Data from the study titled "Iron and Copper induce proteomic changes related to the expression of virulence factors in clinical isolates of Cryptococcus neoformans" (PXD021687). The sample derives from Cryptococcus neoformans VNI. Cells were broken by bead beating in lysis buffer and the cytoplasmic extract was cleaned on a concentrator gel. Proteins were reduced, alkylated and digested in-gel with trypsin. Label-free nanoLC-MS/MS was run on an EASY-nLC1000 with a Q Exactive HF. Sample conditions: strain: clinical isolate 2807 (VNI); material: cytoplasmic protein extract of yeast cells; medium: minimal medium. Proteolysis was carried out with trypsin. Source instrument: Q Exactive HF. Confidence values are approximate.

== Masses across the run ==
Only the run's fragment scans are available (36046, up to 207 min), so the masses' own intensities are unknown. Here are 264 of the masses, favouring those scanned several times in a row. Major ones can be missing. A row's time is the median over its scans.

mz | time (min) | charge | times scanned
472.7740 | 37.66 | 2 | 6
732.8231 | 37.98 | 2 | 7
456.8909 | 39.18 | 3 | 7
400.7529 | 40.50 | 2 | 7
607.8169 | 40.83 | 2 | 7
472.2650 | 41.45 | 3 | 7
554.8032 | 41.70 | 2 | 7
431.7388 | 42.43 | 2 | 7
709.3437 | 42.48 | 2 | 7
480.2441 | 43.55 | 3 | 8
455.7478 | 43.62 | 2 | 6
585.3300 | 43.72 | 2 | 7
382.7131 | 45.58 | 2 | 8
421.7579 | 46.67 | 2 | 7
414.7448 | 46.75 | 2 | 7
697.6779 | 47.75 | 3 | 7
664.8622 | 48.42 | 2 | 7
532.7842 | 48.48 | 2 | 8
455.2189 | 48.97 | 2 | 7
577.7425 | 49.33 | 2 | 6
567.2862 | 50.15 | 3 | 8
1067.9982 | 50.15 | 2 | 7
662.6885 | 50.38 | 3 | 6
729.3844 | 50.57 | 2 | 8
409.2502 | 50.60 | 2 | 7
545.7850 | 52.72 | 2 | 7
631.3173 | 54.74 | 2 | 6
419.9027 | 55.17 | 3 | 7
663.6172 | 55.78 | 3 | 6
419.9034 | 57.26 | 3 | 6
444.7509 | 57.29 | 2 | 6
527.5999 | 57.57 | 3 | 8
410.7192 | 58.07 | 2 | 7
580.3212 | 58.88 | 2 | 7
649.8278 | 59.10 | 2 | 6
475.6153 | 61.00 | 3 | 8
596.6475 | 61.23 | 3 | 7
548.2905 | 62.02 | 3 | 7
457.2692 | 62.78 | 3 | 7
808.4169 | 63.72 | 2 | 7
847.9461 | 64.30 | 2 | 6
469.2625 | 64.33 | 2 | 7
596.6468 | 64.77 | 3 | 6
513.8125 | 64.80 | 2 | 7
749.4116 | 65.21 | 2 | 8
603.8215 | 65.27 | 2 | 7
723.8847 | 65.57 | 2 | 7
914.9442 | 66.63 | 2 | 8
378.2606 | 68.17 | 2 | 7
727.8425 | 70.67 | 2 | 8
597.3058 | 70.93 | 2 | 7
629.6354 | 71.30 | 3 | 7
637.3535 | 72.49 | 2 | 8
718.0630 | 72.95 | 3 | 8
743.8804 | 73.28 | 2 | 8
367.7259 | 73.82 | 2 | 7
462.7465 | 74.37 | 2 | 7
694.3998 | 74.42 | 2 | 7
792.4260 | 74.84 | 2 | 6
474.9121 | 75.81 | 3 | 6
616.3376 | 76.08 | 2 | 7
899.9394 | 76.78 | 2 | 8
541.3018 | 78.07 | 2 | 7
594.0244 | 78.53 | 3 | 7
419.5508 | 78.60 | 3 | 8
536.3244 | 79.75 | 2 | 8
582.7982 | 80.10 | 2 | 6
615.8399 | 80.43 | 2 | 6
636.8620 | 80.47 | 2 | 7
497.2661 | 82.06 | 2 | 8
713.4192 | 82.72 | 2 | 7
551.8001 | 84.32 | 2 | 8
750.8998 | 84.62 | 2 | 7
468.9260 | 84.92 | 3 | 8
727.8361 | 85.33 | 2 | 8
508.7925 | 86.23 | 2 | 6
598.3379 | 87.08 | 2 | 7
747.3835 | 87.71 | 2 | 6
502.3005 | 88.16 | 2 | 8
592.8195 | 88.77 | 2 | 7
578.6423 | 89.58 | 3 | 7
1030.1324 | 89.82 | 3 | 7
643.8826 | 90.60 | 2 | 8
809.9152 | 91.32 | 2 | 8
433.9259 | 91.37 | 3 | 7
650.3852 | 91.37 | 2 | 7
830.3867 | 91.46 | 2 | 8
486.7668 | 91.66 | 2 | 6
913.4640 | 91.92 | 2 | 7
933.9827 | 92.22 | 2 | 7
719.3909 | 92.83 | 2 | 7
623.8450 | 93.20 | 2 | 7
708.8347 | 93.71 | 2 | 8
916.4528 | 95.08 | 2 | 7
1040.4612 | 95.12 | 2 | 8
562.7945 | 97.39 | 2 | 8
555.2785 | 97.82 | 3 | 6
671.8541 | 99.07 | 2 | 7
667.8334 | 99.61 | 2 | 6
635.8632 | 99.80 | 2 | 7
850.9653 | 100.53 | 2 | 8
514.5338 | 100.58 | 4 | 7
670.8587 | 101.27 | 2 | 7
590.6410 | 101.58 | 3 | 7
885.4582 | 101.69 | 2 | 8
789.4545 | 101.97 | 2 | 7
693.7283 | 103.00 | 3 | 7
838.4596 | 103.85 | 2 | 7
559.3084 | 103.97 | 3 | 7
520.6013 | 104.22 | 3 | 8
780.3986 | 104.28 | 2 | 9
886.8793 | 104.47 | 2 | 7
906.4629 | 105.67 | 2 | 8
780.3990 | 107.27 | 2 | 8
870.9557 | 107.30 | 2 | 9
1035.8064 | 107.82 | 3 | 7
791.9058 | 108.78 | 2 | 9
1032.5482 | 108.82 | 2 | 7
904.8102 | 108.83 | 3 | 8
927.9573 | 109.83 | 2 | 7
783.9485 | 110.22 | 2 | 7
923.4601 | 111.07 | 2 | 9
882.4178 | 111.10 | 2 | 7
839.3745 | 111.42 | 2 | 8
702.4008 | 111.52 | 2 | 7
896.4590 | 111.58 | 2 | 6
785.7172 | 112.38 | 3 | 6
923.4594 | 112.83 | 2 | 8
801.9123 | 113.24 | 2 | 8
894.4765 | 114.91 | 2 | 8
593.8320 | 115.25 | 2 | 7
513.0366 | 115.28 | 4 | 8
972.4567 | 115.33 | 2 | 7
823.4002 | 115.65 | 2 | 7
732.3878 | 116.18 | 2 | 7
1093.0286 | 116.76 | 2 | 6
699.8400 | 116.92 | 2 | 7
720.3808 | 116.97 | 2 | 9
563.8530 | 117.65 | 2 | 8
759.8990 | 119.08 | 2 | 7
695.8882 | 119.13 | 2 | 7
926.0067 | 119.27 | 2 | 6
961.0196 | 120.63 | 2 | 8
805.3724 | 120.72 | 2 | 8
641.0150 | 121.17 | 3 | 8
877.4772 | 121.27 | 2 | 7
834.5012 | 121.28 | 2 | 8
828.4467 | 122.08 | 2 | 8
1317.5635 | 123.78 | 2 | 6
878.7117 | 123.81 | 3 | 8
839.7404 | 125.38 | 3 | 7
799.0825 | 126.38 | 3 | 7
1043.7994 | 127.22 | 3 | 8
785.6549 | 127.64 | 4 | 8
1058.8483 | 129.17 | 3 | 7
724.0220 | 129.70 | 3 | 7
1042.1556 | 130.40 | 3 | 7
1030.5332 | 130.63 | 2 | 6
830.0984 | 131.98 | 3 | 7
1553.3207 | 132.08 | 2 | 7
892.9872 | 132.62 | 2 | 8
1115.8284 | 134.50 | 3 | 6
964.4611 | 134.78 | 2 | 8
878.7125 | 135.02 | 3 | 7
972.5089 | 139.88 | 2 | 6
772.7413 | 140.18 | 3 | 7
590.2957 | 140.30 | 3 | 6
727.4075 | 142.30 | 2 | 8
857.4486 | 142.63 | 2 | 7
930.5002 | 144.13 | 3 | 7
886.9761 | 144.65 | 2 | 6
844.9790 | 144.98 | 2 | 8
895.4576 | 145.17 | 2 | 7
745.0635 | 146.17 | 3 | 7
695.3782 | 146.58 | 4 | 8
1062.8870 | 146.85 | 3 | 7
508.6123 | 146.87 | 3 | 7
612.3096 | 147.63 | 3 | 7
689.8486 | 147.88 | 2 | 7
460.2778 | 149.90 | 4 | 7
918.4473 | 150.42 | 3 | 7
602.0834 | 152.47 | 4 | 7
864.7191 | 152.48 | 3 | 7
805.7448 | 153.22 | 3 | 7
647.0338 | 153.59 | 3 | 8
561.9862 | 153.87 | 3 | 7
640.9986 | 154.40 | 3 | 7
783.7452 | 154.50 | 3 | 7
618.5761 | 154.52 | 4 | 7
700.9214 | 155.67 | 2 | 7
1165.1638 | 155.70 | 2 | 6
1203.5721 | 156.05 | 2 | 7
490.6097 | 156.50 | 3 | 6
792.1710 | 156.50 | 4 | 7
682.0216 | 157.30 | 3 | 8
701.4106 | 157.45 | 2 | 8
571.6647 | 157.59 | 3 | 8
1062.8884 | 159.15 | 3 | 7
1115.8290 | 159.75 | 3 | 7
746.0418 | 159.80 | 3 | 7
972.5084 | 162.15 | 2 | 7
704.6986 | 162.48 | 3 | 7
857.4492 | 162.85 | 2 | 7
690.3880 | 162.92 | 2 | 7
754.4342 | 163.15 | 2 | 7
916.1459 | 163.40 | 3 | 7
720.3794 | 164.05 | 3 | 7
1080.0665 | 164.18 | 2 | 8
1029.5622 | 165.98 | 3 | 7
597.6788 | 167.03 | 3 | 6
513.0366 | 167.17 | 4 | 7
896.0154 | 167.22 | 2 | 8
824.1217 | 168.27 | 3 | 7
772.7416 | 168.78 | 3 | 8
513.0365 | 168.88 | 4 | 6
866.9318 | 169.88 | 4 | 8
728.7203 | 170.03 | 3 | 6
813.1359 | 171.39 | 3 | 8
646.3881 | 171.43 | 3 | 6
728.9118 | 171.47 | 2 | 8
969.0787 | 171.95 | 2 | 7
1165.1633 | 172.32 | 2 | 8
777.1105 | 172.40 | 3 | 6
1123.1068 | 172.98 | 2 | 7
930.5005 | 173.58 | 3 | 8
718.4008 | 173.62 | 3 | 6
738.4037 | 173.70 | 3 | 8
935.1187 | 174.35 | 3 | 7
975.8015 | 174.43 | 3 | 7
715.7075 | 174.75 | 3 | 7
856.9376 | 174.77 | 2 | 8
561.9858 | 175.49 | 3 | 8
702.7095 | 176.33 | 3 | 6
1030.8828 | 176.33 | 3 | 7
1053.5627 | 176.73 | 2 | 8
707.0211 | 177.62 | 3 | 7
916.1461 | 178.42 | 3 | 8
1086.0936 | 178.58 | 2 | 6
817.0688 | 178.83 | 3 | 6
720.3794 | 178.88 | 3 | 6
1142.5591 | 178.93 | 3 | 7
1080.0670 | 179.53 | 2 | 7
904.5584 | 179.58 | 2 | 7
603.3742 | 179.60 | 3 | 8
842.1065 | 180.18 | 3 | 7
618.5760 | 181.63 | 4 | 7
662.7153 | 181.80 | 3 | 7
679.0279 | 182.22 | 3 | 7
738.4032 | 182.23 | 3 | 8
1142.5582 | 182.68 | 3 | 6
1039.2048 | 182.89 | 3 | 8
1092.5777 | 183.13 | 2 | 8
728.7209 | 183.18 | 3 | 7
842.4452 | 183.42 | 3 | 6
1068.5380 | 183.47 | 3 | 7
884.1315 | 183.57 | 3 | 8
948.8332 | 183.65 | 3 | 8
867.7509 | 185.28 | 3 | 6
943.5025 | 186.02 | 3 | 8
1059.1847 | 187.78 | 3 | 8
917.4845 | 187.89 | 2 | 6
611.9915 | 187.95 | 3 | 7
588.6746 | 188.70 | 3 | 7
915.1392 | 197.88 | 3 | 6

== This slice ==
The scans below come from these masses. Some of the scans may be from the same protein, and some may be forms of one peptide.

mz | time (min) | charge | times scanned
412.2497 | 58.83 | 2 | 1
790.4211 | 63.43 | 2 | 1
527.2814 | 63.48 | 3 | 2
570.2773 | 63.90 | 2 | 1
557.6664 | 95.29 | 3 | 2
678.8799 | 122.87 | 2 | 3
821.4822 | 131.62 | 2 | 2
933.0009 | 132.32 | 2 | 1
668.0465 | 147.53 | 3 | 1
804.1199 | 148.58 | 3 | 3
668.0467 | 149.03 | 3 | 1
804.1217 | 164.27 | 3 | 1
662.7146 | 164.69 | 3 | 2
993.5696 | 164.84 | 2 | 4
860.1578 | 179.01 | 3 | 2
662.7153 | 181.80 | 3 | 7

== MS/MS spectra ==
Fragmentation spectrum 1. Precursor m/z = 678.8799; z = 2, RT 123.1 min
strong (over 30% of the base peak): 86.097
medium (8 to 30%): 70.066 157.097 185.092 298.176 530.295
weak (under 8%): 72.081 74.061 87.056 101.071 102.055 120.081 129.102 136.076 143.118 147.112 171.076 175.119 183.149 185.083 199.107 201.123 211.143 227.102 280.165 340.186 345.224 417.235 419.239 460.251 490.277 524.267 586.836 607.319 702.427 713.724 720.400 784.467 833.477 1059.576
Explained peaks: 86.097 -> L/I immonium, 185.092 -> b2, 298.176 -> b3, 530.295 -> y9^2, 70.066 -> P immonium, 157.097 -> a2, 72.081 -> V immonium, 227.102 -> internal PE, 340.186 -> internal LPE, 607.319 -> y5, 280.165 -> b3-H2O, 120.081 -> F immonium, 586.836 -> y10^2, 720.400 -> y6, 345.224 -> y3, 211.143 -> internal PL, 175.119 -> y1, 199.107 -> internal PE-CO, 1059.576 -> y9, 183.149 -> internal PL-CO, 524.267 -> b5, 460.251 -> y4, 102.055 -> E immonium
Best candidate: SPLPEILFDVAR
Chance of being right: 99%
From: Benzodiazapine receptor (CNAG_06453, J9VW34)

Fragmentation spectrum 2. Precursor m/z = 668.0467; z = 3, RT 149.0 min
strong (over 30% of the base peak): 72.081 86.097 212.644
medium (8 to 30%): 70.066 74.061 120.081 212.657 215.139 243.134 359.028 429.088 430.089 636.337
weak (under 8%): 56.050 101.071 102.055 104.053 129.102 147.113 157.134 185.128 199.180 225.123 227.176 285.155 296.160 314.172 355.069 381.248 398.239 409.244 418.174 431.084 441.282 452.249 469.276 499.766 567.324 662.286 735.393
Explained peaks: 86.097 -> L/I immonium, 72.081 -> V immonium, 215.139 -> a2, 636.337 -> y6, 243.134 -> b2, 74.061 -> y1^2, 147.113 -> y1, 199.180 -> internal LL-CO, 314.172 -> b3, 296.160 -> b3-H2O, 129.102 -> y1-H2O, 409.244 -> b4-H2O, 185.128 -> internal IA, 104.053 -> M immonium, 225.123 -> b2-H2O, 102.055 -> a1, 285.155 -> internal LGN, 157.134 -> internal IA-CO, 227.176 -> internal LL, 398.239 -> internal LGNL
Best candidate: EIALGNLLALTGTVAAM(ox)TVK
Chance of being right: 90%
From: Benzodiazapine receptor (CNAG_06453, J9VW34)

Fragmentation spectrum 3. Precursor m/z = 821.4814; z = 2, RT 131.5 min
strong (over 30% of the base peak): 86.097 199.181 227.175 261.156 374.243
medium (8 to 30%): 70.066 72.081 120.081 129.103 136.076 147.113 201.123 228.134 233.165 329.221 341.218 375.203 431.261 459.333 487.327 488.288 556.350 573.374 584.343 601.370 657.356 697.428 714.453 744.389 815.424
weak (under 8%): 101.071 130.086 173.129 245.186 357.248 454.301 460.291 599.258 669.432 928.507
Explained peaks: 86.097 -> L/I immonium, 227.175 -> b2, 374.243 -> b3, 199.181 -> a2, 261.156 -> y2, 815.424 -> y8, 657.356 -> y6, 744.389 -> y7, 601.370 -> b5, 120.081 -> F immonium, 584.343 -> b5-NH3, 488.288 -> internal LFLN, 714.453 -> b6, 375.203 -> internal FLN, 341.218 -> internal LNL, 697.428 -> b6-NH3, 147.113 -> y1, 431.261 -> y4, 70.066 -> P immonium, 228.134 -> internal LN, 129.103 -> y1-H2O, 459.333 -> a4, 487.327 -> b4, 573.374 -> a5, 454.301 -> internal LNLI, 928.507 -> y9, 130.086 -> y1-NH3
Best candidate: ILFLNLIASPEGINK
Chance of being right: 99%
From: uracil phosphoribosyltransferase (CNAG_02337, J9VLZ5)

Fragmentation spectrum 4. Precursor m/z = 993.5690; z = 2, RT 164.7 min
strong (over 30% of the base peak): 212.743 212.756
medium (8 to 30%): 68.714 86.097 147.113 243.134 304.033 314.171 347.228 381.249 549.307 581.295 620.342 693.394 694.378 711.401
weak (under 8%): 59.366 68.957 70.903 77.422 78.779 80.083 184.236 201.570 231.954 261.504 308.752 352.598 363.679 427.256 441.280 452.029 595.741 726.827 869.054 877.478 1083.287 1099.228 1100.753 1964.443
Relative to scan 2, this peptide measures about 15.99 Da lighter. Shared peaks include that scan's b2, b3 and y1. Shifted by that mass: that scan's y6 to 620.342.
Explained peaks: 314.171 -> b3, 86.097 -> L/I immonium, 694.378 -> b7-NH3, 711.401 -> b7, 347.228 -> y3, 620.342 -> y6, 581.295 -> b6-NH3, 147.113 -> y1, 549.307 -> y5, 693.394 -> b7-H2O, 243.134 -> b2, 877.478 -> y9, 427.256 -> b4
Best candidate: EIALGNLLALTGTVAAMTVK
Chance of being right: 90%
From: Benzodiazapine receptor (CNAG_06453, J9VW34)

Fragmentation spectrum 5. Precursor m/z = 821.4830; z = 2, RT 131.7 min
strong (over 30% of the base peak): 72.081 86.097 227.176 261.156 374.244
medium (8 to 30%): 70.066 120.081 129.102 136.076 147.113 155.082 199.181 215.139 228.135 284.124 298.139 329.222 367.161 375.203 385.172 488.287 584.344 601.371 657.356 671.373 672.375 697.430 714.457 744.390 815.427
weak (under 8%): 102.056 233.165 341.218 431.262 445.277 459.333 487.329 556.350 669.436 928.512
The same precursor as scan 3 and at about the same time. Recurring here: scan 3's b6, y1, y2, y4, y6, y7, y8 and y9.
Explained peaks: 86.097 -> L/I immonium, 374.244 -> b3, 261.156 -> y2, 227.176 -> b2, 70.066 -> P immonium, 199.181 -> a2, 657.356 -> y6, 815.427 -> y8, 120.081 -> F immonium, 284.124 -> internal PEG, 744.390 -> y7, 601.371 -> b5, 385.172 -> internal ASPE, 714.457 -> b6, 147.113 -> y1, 488.287 -> internal LFLN, 584.344 -> b5-NH3, 375.203 -> internal FLN, 129.102 -> y1-H2O, 228.135 -> internal LN, 697.430 -> b6-NH3, 341.218 -> internal LNL, 459.333 -> a4, 487.329 -> b4, 431.262 -> y4, 928.512 -> y9, 102.056 -> E immonium
Best candidate: ILFLNLIASPEGINK
Chance of being right: 99%
From: uracil phosphoribosyltransferase (CNAG_02337, J9VLZ5)

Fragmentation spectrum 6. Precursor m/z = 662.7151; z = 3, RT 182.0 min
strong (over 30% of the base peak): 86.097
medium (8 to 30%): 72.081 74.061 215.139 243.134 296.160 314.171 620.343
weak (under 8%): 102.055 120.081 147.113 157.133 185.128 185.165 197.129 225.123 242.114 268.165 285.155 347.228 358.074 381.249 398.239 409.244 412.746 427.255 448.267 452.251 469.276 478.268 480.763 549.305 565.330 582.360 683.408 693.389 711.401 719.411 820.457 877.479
The same neutral mass as scan 4, in a different charge state, but 17 min later. Recurring here: that scan's b3, b4, b7, y1, y3, y5, y6 and y9.
Explained peaks: 86.097 -> L/I immonium, 215.139 -> a2, 620.343 -> y6, 72.081 -> V immonium, 243.134 -> b2, 74.061 -> y1^2, 314.171 -> b3, 296.160 -> b3-H2O, 409.244 -> b4-H2O, 549.305 -> y5, 147.113 -> y1, 285.155 -> internal LGN, 347.228 -> y3, 185.128 -> internal IA, 225.123 -> b2-H2O, 719.411 -> y7, 478.268 -> y4, 877.479 -> y9, 157.133 -> internal IA-CO, 711.401 -> b7, 693.389 -> b7-H2O, 398.239 -> internal LGNL, 820.457 -> y8, 683.408 -> a7, 427.255 -> b4, 480.763 -> y10-H2O^2, 102.055 -> a1
Best candidate: EIALGNLLALTGTVAAMTVK
Chance of being right: 99%
From: Benzodiazapine receptor (CNAG_06453, J9VW34)

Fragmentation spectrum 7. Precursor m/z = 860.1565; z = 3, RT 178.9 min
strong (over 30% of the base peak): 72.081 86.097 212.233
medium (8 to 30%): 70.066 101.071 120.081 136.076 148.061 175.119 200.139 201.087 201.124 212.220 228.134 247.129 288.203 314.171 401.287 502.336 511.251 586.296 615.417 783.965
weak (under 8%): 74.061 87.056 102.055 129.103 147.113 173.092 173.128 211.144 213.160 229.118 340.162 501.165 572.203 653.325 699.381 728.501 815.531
Explained peaks: 86.097 -> L/I immonium, 72.081 -> V immonium, 70.066 -> P immonium, 783.965 -> y14^2, 175.119 -> y1, 201.087 -> b2, 502.336 -> y4, 120.081 -> F immonium, 615.417 -> y5, 201.124 -> internal SL, 288.203 -> y2, 314.171 -> b3, 511.251 -> internal PPTSQ, 401.287 -> y3, 586.296 -> internal PGNAFV, 101.071 -> Q immonium, 213.160 -> internal VL, 340.162 -> internal PGNA, 653.325 -> b7, 102.055 -> E immonium, 173.092 -> a2, 815.531 -> y7, 87.056 -> N immonium, 728.501 -> y6, 173.128 -> internal SL-CO, 211.144 -> internal LP, 74.061 -> T immonium
Best candidate: AELPGNAFVLPPTSQLQSLLTIIR
Chance of being right: 90%
From: uracil phosphoribosyltransferase (CNAG_02337, J9VLZ5)

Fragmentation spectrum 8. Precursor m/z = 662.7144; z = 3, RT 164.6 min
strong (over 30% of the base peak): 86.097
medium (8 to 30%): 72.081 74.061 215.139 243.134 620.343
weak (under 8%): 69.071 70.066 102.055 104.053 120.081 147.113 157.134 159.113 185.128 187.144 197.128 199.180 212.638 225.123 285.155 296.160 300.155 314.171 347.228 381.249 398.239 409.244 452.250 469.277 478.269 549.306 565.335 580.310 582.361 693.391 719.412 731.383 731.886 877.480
The same neutral mass as scan 4, in a different charge state and at about the same time. The peaks in common include scan 4's b2, b3, y1, y3, y5, y6 and y9.
Explained peaks: 86.097 -> L/I immonium, 215.139 -> a2, 243.134 -> b2, 72.081 -> V immonium, 620.343 -> y6, 74.061 -> y1^2, 296.160 -> b3-H2O, 314.171 -> b3, 549.306 -> y5, 147.113 -> y1, 409.244 -> b4-H2O, 285.155 -> internal LGN, 347.228 -> y3, 185.128 -> internal IA, 877.480 -> y9, 157.134 -> internal IA-CO, 102.055 -> a1, 719.412 -> y7, 225.123 -> b2-H2O, 478.269 -> y4, 580.310 -> b6-H2O, 398.239 -> internal LGNL, 693.391 -> b7-H2O, 104.053 -> M immonium
Best candidate: EIALGNLLALTGTVAAMTVK
Chance of being right: 90%
From: Benzodiazapine receptor (CNAG_06453, J9VW34)

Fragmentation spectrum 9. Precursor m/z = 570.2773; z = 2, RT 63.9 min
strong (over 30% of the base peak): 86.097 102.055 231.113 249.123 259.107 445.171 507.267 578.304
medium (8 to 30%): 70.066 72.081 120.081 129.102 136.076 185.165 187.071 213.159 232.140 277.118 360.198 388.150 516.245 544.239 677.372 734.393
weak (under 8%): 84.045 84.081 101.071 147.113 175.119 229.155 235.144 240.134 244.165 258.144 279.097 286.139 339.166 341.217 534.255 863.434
Explained peaks: 578.304 -> y5, 249.123 -> a2, 259.107 -> b2-H2O, 507.267 -> y4, 445.171 -> b4-H2O, 102.055 -> a1, 72.081 -> V immonium, 734.393 -> y7, 277.118 -> b2, 360.198 -> y3, 232.140 -> y2, 187.071 -> internal EG, 120.081 -> F immonium, 388.150 -> b3-H2O, 544.239 -> b5-H2O, 677.372 -> y6, 863.434 -> y8, 84.045 -> E-H2O immonium, 175.119 -> y1, 101.071 -> Q immonium, 286.139 -> internal EGV
Best candidate: EFEGVAFQGR
Chance of being right: 99%
From: uracil phosphoribosyltransferase (CNAG_02337, J9VLZ5)

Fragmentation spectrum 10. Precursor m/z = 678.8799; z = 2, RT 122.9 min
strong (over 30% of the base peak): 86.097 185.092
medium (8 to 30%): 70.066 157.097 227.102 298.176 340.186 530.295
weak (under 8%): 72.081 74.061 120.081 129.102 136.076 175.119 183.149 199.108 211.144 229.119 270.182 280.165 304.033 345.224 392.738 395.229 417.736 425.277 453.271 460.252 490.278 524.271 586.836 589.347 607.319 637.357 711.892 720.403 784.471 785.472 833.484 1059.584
The same precursor as scan 1 and at about the same time. Shared peaks include scan 1's y1, y3, y4, y5, y6, y9, y9^2 and y10^2.
Explained peaks: 86.097 -> L/I immonium, 185.092 -> b2, 298.176 -> b3, 530.295 -> y9^2, 157.097 -> a2, 70.066 -> P immonium, 227.102 -> internal PE, 340.186 -> internal LPE, 607.319 -> y5, 720.403 -> y6, 345.224 -> y3, 280.165 -> b3-H2O, 72.081 -> V immonium, 211.144 -> internal PL, 586.836 -> y10^2, 120.081 -> F immonium, 175.119 -> y1, 453.271 -> internal LPEI, 524.271 -> b5, 833.484 -> y7, 183.149 -> internal PL-CO, 1059.584 -> y9, 460.252 -> y4, 199.108 -> internal PE-CO, 637.357 -> b6, 395.229 -> b4, 270.182 -> a3
Best candidate: SPLPEILFDVAR
Chance of being right: 99%
From: Benzodiazapine receptor (CNAG_06453, J9VW34)

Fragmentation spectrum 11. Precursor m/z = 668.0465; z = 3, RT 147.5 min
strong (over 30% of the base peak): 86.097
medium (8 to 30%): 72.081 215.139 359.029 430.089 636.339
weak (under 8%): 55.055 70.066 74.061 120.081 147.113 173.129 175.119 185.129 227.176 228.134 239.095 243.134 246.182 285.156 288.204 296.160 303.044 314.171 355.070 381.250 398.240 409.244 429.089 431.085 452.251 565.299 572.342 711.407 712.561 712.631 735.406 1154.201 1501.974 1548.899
Same precursor as scan 2. The peaks in common include that scan's b2, b3, y1, y1^2 and y6.
Explained peaks: 86.097 -> L/I immonium, 72.081 -> V immonium, 215.139 -> a2, 636.339 -> y6, 243.134 -> b2, 147.113 -> y1, 74.061 -> y1^2, 314.171 -> b3, 185.129 -> internal IA, 735.406 -> y7, 296.160 -> b3-H2O, 565.299 -> y5, 409.244 -> b4-H2O, 572.342 -> y6-CH4SO, 285.156 -> internal LGN, 227.176 -> internal LL, 398.240 -> internal LGNL, 246.182 -> y2, 711.407 -> b7, 228.134 -> internal NL
Best candidate: EIALGNLLALTGTVAAM(ox)TVK
Chance of being right: 90%
From: Benzodiazapine receptor (CNAG_06453, J9VW34)

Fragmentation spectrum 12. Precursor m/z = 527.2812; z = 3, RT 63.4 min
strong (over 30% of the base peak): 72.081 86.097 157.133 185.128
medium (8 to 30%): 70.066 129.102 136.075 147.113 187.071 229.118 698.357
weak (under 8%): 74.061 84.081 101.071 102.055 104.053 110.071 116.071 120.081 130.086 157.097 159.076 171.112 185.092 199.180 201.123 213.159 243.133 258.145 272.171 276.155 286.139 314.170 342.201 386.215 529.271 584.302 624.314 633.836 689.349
Explained peaks: 157.133 -> a2, 86.097 -> L/I immonium, 72.081 -> V immonium, 185.128 -> b2, 129.102 -> y1-H2O, 147.113 -> y1, 698.357 -> y12^2, 229.118 -> internal EV, 201.123 -> internal EV-CO, 689.349 -> y6, 110.071 -> H immonium, 342.201 -> internal IEV, 584.302 -> y10^2, 633.836 -> y11^2, 276.155 -> y2, 314.170 -> b3, 243.133 -> internal IE, 130.086 -> y1-NH3, 258.145 -> y2-H2O, 213.159 -> internal VL, 101.071 -> Q immonium, 84.081 -> K-NH3 immonium, 102.055 -> E immonium, 74.061 -> y1^2, 157.097 -> internal GV
Best candidate: AIEVLLDHGVQEEK
Chance of being right: 90%
From: uracil phosphoribosyltransferase (CNAG_02337, J9VLZ5)

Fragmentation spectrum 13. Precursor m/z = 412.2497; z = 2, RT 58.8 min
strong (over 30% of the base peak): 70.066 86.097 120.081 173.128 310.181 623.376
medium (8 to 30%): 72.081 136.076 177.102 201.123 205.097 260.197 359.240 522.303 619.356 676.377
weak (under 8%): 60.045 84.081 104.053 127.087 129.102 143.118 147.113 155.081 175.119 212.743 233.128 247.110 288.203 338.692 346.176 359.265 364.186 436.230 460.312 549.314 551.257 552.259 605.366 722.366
Explained peaks: 173.128 -> a2, 86.097 -> L/I immonium, 623.376 -> y5, 72.081 -> V immonium, 201.123 -> b2, 136.076 -> Y immonium, 260.197 -> y2, 460.312 -> y4, 346.176 -> b3-H2O, 147.113 -> y1, 129.102 -> y1-H2O, 60.045 -> a1, 364.186 -> b3, 84.081 -> K-NH3 immonium, 359.265 -> y3, 605.366 -> y5-H2O
Best candidate: SLYTVLK
Chance of being right: 99%
From: Small ribosomal subunit protein uS10m (CNAG_04400, J9VUN7)

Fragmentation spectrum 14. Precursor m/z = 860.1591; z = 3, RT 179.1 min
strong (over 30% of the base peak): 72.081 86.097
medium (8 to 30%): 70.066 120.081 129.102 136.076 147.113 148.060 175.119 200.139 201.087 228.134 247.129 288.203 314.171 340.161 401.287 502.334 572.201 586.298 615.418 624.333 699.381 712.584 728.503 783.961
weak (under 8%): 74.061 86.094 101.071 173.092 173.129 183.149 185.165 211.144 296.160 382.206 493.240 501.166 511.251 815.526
The same precursor as scan 7 and at about the same time. Recurring here: that scan's y1, y2, y3, y4, y5, y6, y7 and y14^2.
Explained peaks: 86.097 -> L/I immonium, 72.081 -> V immonium, 70.066 -> P immonium, 201.087 -> b2, 502.334 -> y4, 175.119 -> y1, 783.961 -> y14^2, 120.081 -> F immonium, 288.203 -> y2, 615.418 -> y5, 401.287 -> y3, 586.298 -> internal PGNAFV, 314.171 -> b3, 340.161 -> internal PGNA, 728.503 -> y6, 624.333 -> internal PPTSQL, 183.149 -> internal LP-CO, 173.092 -> a2, 815.526 -> y7, 296.160 -> b3-H2O, 74.061 -> T immonium, 211.144 -> internal LP, 382.206 -> internal LPGN, 511.251 -> internal PPTSQ, 101.071 -> Q immonium
Best candidate: AELPGNAFVLPPTSQLQSLLTIIR
Chance of being right: 90%
From: uracil phosphoribosyltransferase (CNAG_02337, J9VLZ5)

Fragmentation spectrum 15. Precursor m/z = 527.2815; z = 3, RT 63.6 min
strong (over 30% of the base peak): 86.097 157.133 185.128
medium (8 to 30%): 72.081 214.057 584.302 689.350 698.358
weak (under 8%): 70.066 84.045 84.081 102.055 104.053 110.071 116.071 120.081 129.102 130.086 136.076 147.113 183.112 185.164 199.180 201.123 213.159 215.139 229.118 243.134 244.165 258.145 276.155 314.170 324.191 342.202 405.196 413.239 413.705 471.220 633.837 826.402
The same precursor as scan 12 and at about the same time. Shared peaks include scan 12's b2, b3, y1, y2, y6, y10^2, y11^2 and y12^2.
Explained peaks: 157.133 -> a2, 86.097 -> L/I immonium, 185.128 -> b2, 698.358 -> y12^2, 72.081 -> V immonium, 584.302 -> y10^2, 689.350 -> y6, 129.102 -> y1-H2O, 342.202 -> internal IEV, 147.113 -> y1, 276.155 -> y2, 229.118 -> internal EV, 201.123 -> internal EV-CO, 314.170 -> b3, 633.837 -> y11^2, 258.145 -> y2-H2O, 213.159 -> internal VL, 102.055 -> E immonium, 130.086 -> y1-NH3, 324.191 -> internal IEV-H2O, 84.081 -> K-NH3 immonium, 243.134 -> internal IE, 185.164 -> internal VL-CO, 405.196 -> y3, 110.071 -> H immonium, 413.705 -> y7^2, 471.220 -> y8^2, 826.402 -> y7, 84.045 -> E-H2O immonium, 215.139 -> internal IE-CO, 413.239 -> b4
Best candidate: AIEVLLDHGVQEEK
Chance of being right: 99%
From: uracil phosphoribosyltransferase (CNAG_02337, J9VLZ5)

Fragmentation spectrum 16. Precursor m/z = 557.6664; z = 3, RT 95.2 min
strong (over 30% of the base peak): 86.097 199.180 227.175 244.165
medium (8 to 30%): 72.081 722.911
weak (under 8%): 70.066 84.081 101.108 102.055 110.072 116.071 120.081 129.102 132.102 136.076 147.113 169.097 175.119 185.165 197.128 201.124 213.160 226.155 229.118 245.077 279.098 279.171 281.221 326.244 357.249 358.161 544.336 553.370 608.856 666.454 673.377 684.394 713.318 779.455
Explained peaks: 86.097 -> L/I immonium, 199.180 -> a2, 227.175 -> b2, 244.165 -> y2, 72.081 -> V immonium, 722.911 -> y13^2, 70.066 -> P immonium, 553.370 -> y5, 185.165 -> internal LV-CO, 229.118 -> internal VE, 129.102 -> y1-H2O, 226.155 -> y2-H2O, 673.377 -> y12^2, 201.124 -> internal VE-CO, 147.113 -> y1, 357.249 -> y3, 213.160 -> internal LV, 608.856 -> y11^2, 544.336 -> y10^2, 326.244 -> b3, 84.081 -> K-NH3 immonium, 110.072 -> H immonium, 779.455 -> y14^2, 197.128 -> internal PV, 102.055 -> E immonium, 358.161 -> internal VEE, 666.454 -> y6, 101.108 -> K immonium
Best candidate: LLVEEGLNHLPVLPK
Chance of being right: 99%
From: uracil phosphoribosyltransferase (CNAG_02337, J9VLZ5)

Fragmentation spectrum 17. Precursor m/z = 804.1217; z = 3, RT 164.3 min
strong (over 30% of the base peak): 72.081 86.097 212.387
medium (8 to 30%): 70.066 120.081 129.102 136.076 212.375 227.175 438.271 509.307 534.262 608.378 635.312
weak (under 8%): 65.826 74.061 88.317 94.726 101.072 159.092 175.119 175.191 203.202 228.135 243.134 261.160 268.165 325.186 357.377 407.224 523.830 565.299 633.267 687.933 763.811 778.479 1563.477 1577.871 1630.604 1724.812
Explained peaks: 86.097 -> L/I immonium, 72.081 -> V immonium, 635.312 -> y6, 70.066 -> P immonium, 608.378 -> b6, 120.081 -> F immonium, 534.262 -> y5, 438.271 -> b4, 227.175 -> internal IL, 509.307 -> b5, 325.186 -> b3, 175.119 -> y1, 228.135 -> internal AVG, 74.061 -> T immonium, 778.479 -> b8, 101.072 -> Q immonium, 268.165 -> internal GLP
Best candidate: NPILAVGLPIGLGVASGFVTGQSSR
Chance of being right: 90%
From: Benzodiazapine receptor (CNAG_06453, J9VW34)

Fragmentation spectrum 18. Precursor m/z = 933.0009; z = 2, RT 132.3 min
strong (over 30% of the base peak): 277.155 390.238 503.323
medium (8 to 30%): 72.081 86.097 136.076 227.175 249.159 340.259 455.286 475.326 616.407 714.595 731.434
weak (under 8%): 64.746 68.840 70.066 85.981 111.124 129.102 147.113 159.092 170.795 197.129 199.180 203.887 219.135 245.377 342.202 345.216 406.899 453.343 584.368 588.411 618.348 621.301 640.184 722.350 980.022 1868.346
Explained peaks: 390.238 -> b3, 277.155 -> b2, 503.323 -> b4, 249.159 -> a2, 86.097 -> L/I immonium, 227.175 -> internal IL, 455.286 -> internal LLLD, 475.326 -> a4, 616.407 -> b5, 731.434 -> b6, 340.259 -> internal ILL, 136.076 -> Y immonium, 199.180 -> internal IL-CO, 147.113 -> y1, 588.411 -> a5, 722.350 -> y7, 621.301 -> y6, 342.202 -> internal LLD, 129.102 -> y1-H2O, 70.066 -> P immonium, 453.343 -> internal ILLL
Best candidate: YILLLDPMLATGGSC(cam)IK
Chance of being right: 99%
From: uracil phosphoribosyltransferase (CNAG_02337, J9VLZ5)

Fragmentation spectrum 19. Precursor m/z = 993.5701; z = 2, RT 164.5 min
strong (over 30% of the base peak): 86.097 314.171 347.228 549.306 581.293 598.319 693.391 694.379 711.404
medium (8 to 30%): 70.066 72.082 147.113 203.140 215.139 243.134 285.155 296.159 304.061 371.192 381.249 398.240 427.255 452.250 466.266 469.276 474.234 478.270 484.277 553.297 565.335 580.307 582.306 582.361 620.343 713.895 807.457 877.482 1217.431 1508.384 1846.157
The same neutral mass as scan 6, at another charge, but 17 min earlier. Recurring here: that scan's b4, b7, y1, y3, y4, y5, y6 and y9.
Explained peaks: 314.171 -> b3, 86.097 -> L/I immonium, 347.228 -> y3, 694.379 -> b7-NH3, 711.404 -> b7, 549.306 -> y5, 598.319 -> b6, 693.391 -> b7-H2O, 581.293 -> b6-NH3, 877.482 -> y9, 427.255 -> b4, 620.343 -> y6, 147.113 -> y1, 243.134 -> b2, 296.159 -> b3-H2O, 478.270 -> y4, 215.139 -> a2, 72.082 -> V immonium, 484.277 -> b5, 580.307 -> b6-H2O, 285.155 -> internal LGN, 807.457 -> b8-NH3, 398.240 -> internal LGNL, 466.266 -> b5-H2O
Best candidate: EIALGNLLALTGTVAAMTVK
Chance of being right: 99%
From: Benzodiazapine receptor (CNAG_06453, J9VW34)

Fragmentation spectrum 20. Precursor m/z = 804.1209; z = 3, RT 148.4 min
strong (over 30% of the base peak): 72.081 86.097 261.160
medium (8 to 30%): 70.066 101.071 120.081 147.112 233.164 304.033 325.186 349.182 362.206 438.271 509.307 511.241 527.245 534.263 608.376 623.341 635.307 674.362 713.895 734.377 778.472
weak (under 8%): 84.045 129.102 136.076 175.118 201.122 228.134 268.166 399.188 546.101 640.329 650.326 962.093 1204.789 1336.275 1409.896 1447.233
Same precursor as scan 17, but 16 min earlier. Recurring here: that scan's b3, b4, b5, b6, b8, y1, y5 and y6.
Explained peaks: 86.097 -> L/I immonium, 72.081 -> V immonium, 70.066 -> P immonium, 635.307 -> y6, 608.376 -> b6, 120.081 -> F immonium, 438.271 -> b4, 534.263 -> y5, 509.307 -> b5, 101.071 -> Q immonium, 734.377 -> y7, 349.182 -> y3, 325.186 -> b3, 674.362 -> y14-H2O^2, 778.472 -> b8, 84.045 -> Q-NH3 immonium, 228.134 -> internal AVG, 175.118 -> y1, 201.122 -> internal VT, 268.166 -> internal GLP
Best candidate: NPILAVGLPIGLGVASGFVTGQSSR
Chance of being right: 90%
From: Benzodiazapine receptor (CNAG_06453, J9VW34)

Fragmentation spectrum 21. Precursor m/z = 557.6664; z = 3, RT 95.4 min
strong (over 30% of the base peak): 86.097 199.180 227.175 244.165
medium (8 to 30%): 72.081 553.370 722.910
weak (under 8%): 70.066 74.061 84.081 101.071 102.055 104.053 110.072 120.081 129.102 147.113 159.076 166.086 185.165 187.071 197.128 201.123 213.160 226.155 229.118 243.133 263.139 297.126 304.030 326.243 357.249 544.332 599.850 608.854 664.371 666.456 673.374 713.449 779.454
Same precursor as scan 16 and at about the same time. The peaks in common include scan 16's y3, y5, y6, y10^2, y11^2, y12^2, y13^2 and y14^2.
Explained peaks: 86.097 -> L/I immonium, 199.180 -> a2, 227.175 -> b2, 244.165 -> y2, 722.910 -> y13^2, 72.081 -> V immonium, 553.370 -> y5, 70.066 -> P immonium, 229.118 -> internal VE, 608.854 -> y11^2, 185.165 -> internal LV-CO, 226.155 -> y2-H2O, 357.249 -> y3, 673.374 -> y12^2, 159.076 -> internal EG-CO, 129.102 -> y1-H2O, 201.123 -> internal VE-CO, 147.113 -> y1, 544.332 -> y10^2, 779.454 -> y14^2, 213.160 -> internal LV, 84.081 -> K-NH3 immonium, 666.456 -> y6, 664.371 -> y12-H2O^2, 197.128 -> internal PV, 326.243 -> b3, 187.071 -> internal EG, 74.061 -> y1^2, 599.850 -> y11-H2O^2, 102.055 -> E immonium, 110.072 -> H immonium
Best candidate: LLVEEGLNHLPVLPK
Chance of being right: 99%
From: uracil phosphoribosyltransferase (CNAG_02337, J9VLZ5)

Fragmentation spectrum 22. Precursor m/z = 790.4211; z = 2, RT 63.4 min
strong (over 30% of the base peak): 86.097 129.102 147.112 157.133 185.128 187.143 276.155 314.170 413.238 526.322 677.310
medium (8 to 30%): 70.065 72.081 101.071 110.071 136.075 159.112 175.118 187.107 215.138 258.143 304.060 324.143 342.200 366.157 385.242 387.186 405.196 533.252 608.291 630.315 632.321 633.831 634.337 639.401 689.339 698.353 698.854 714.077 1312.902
Same neutral mass as scan 15, at another charge and at about the same time. Recurring here: scan 15's b3, b4, y1, y2, y3, y6, y11^2 and y12^2.
Explained peaks: 413.238 -> b4, 314.170 -> b3, 147.112 -> y1, 185.128 -> b2, 276.155 -> y2, 157.133 -> a2, 526.322 -> b5, 86.097 -> L/I immonium, 129.102 -> y1-H2O, 533.252 -> y4, 110.071 -> H immonium, 258.143 -> y2-H2O, 689.339 -> y6, 72.081 -> V immonium, 405.196 -> y3, 698.854 -> y12^2+i, 639.401 -> b6, 698.353 -> y12^2, 342.200 -> internal IEV, 385.242 -> a4, 387.186 -> y3-H2O, 632.321 -> y5, 634.337 -> y11^2+i, 101.071 -> Q immonium, 633.831 -> y11^2
Best candidate: AIEVLLDHGVQEEK
Chance of being right: 99%
From: uracil phosphoribosyltransferase (CNAG_02337, J9VLZ5)

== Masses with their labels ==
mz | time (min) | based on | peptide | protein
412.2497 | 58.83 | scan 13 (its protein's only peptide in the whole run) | SLYTVLK | Small ribosomal subunit protein uS10m (J9VUN7) (rests on one peptide)
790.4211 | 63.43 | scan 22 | AIEVLLDHGVQEEK | uracil phosphoribosyltransferase (J9VLZ5)
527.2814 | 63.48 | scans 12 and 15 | AIEVLLDHGVQEEK | uracil phosphoribosyltransferase (J9VLZ5)
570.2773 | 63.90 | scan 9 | EFEGVAFQGR | uracil phosphoribosyltransferase (J9VLZ5)
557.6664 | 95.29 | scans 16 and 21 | LLVEEGLNHLPVLPK | uracil phosphoribosyltransferase (J9VLZ5)
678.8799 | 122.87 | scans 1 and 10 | SPLPEILFDVAR | Benzodiazapine receptor (J9VW34)
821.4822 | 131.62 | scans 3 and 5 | ILFLNLIASPEGINK | uracil phosphoribosyltransferase (J9VLZ5)
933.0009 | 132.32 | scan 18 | YILLLDPMLATGGSC(cam)IK | uracil phosphoribosyltransferase (J9VLZ5)
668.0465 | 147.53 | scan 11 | EIALGNLLALTGTVAAM(ox)TVK | Benzodiazapine receptor (J9VW34)
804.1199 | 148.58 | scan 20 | NPILAVGLPIGLGVASGFVTGQSSR | Benzodiazapine receptor (J9VW34)
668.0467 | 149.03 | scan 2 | EIALGNLLALTGTVAAM(ox)TVK | Benzodiazapine receptor (J9VW34)
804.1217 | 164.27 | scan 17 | NPILAVGLPIGLGVASGFVTGQSSR | Benzodiazapine receptor (J9VW34)
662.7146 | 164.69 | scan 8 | EIALGNLLALTGTVAAMTVK | Benzodiazapine receptor (J9VW34)
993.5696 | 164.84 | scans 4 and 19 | EIALGNLLALTGTVAAMTVK | Benzodiazapine receptor (J9VW34)
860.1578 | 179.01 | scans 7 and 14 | AELPGNAFVLPPTSQLQSLLTIIR | uracil phosphoribosyltransferase (J9VLZ5)
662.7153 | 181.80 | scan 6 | EIALGNLLALTGTVAAMTVK | Benzodiazapine receptor (J9VW34)

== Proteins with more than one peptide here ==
- Scans 1, 2, 4, 6, 8, 10, 11, 17, 19 and 20: 3 peptides of Benzodiazapine receptor (CNAG_06453, J9VW34). These scans cover residues 2-38 and 119-138 of its 178 residues.
- Scans 3, 5, 7, 9, 12, 14, 15, 16, 18, 21 and 22: 6 peptides of uracil phosphoribosyltransferase (CNAG_02337, J9VLZ5). These scans cover residues 18-41, 60-74, 83-92 and 147-192 of its 230 residues.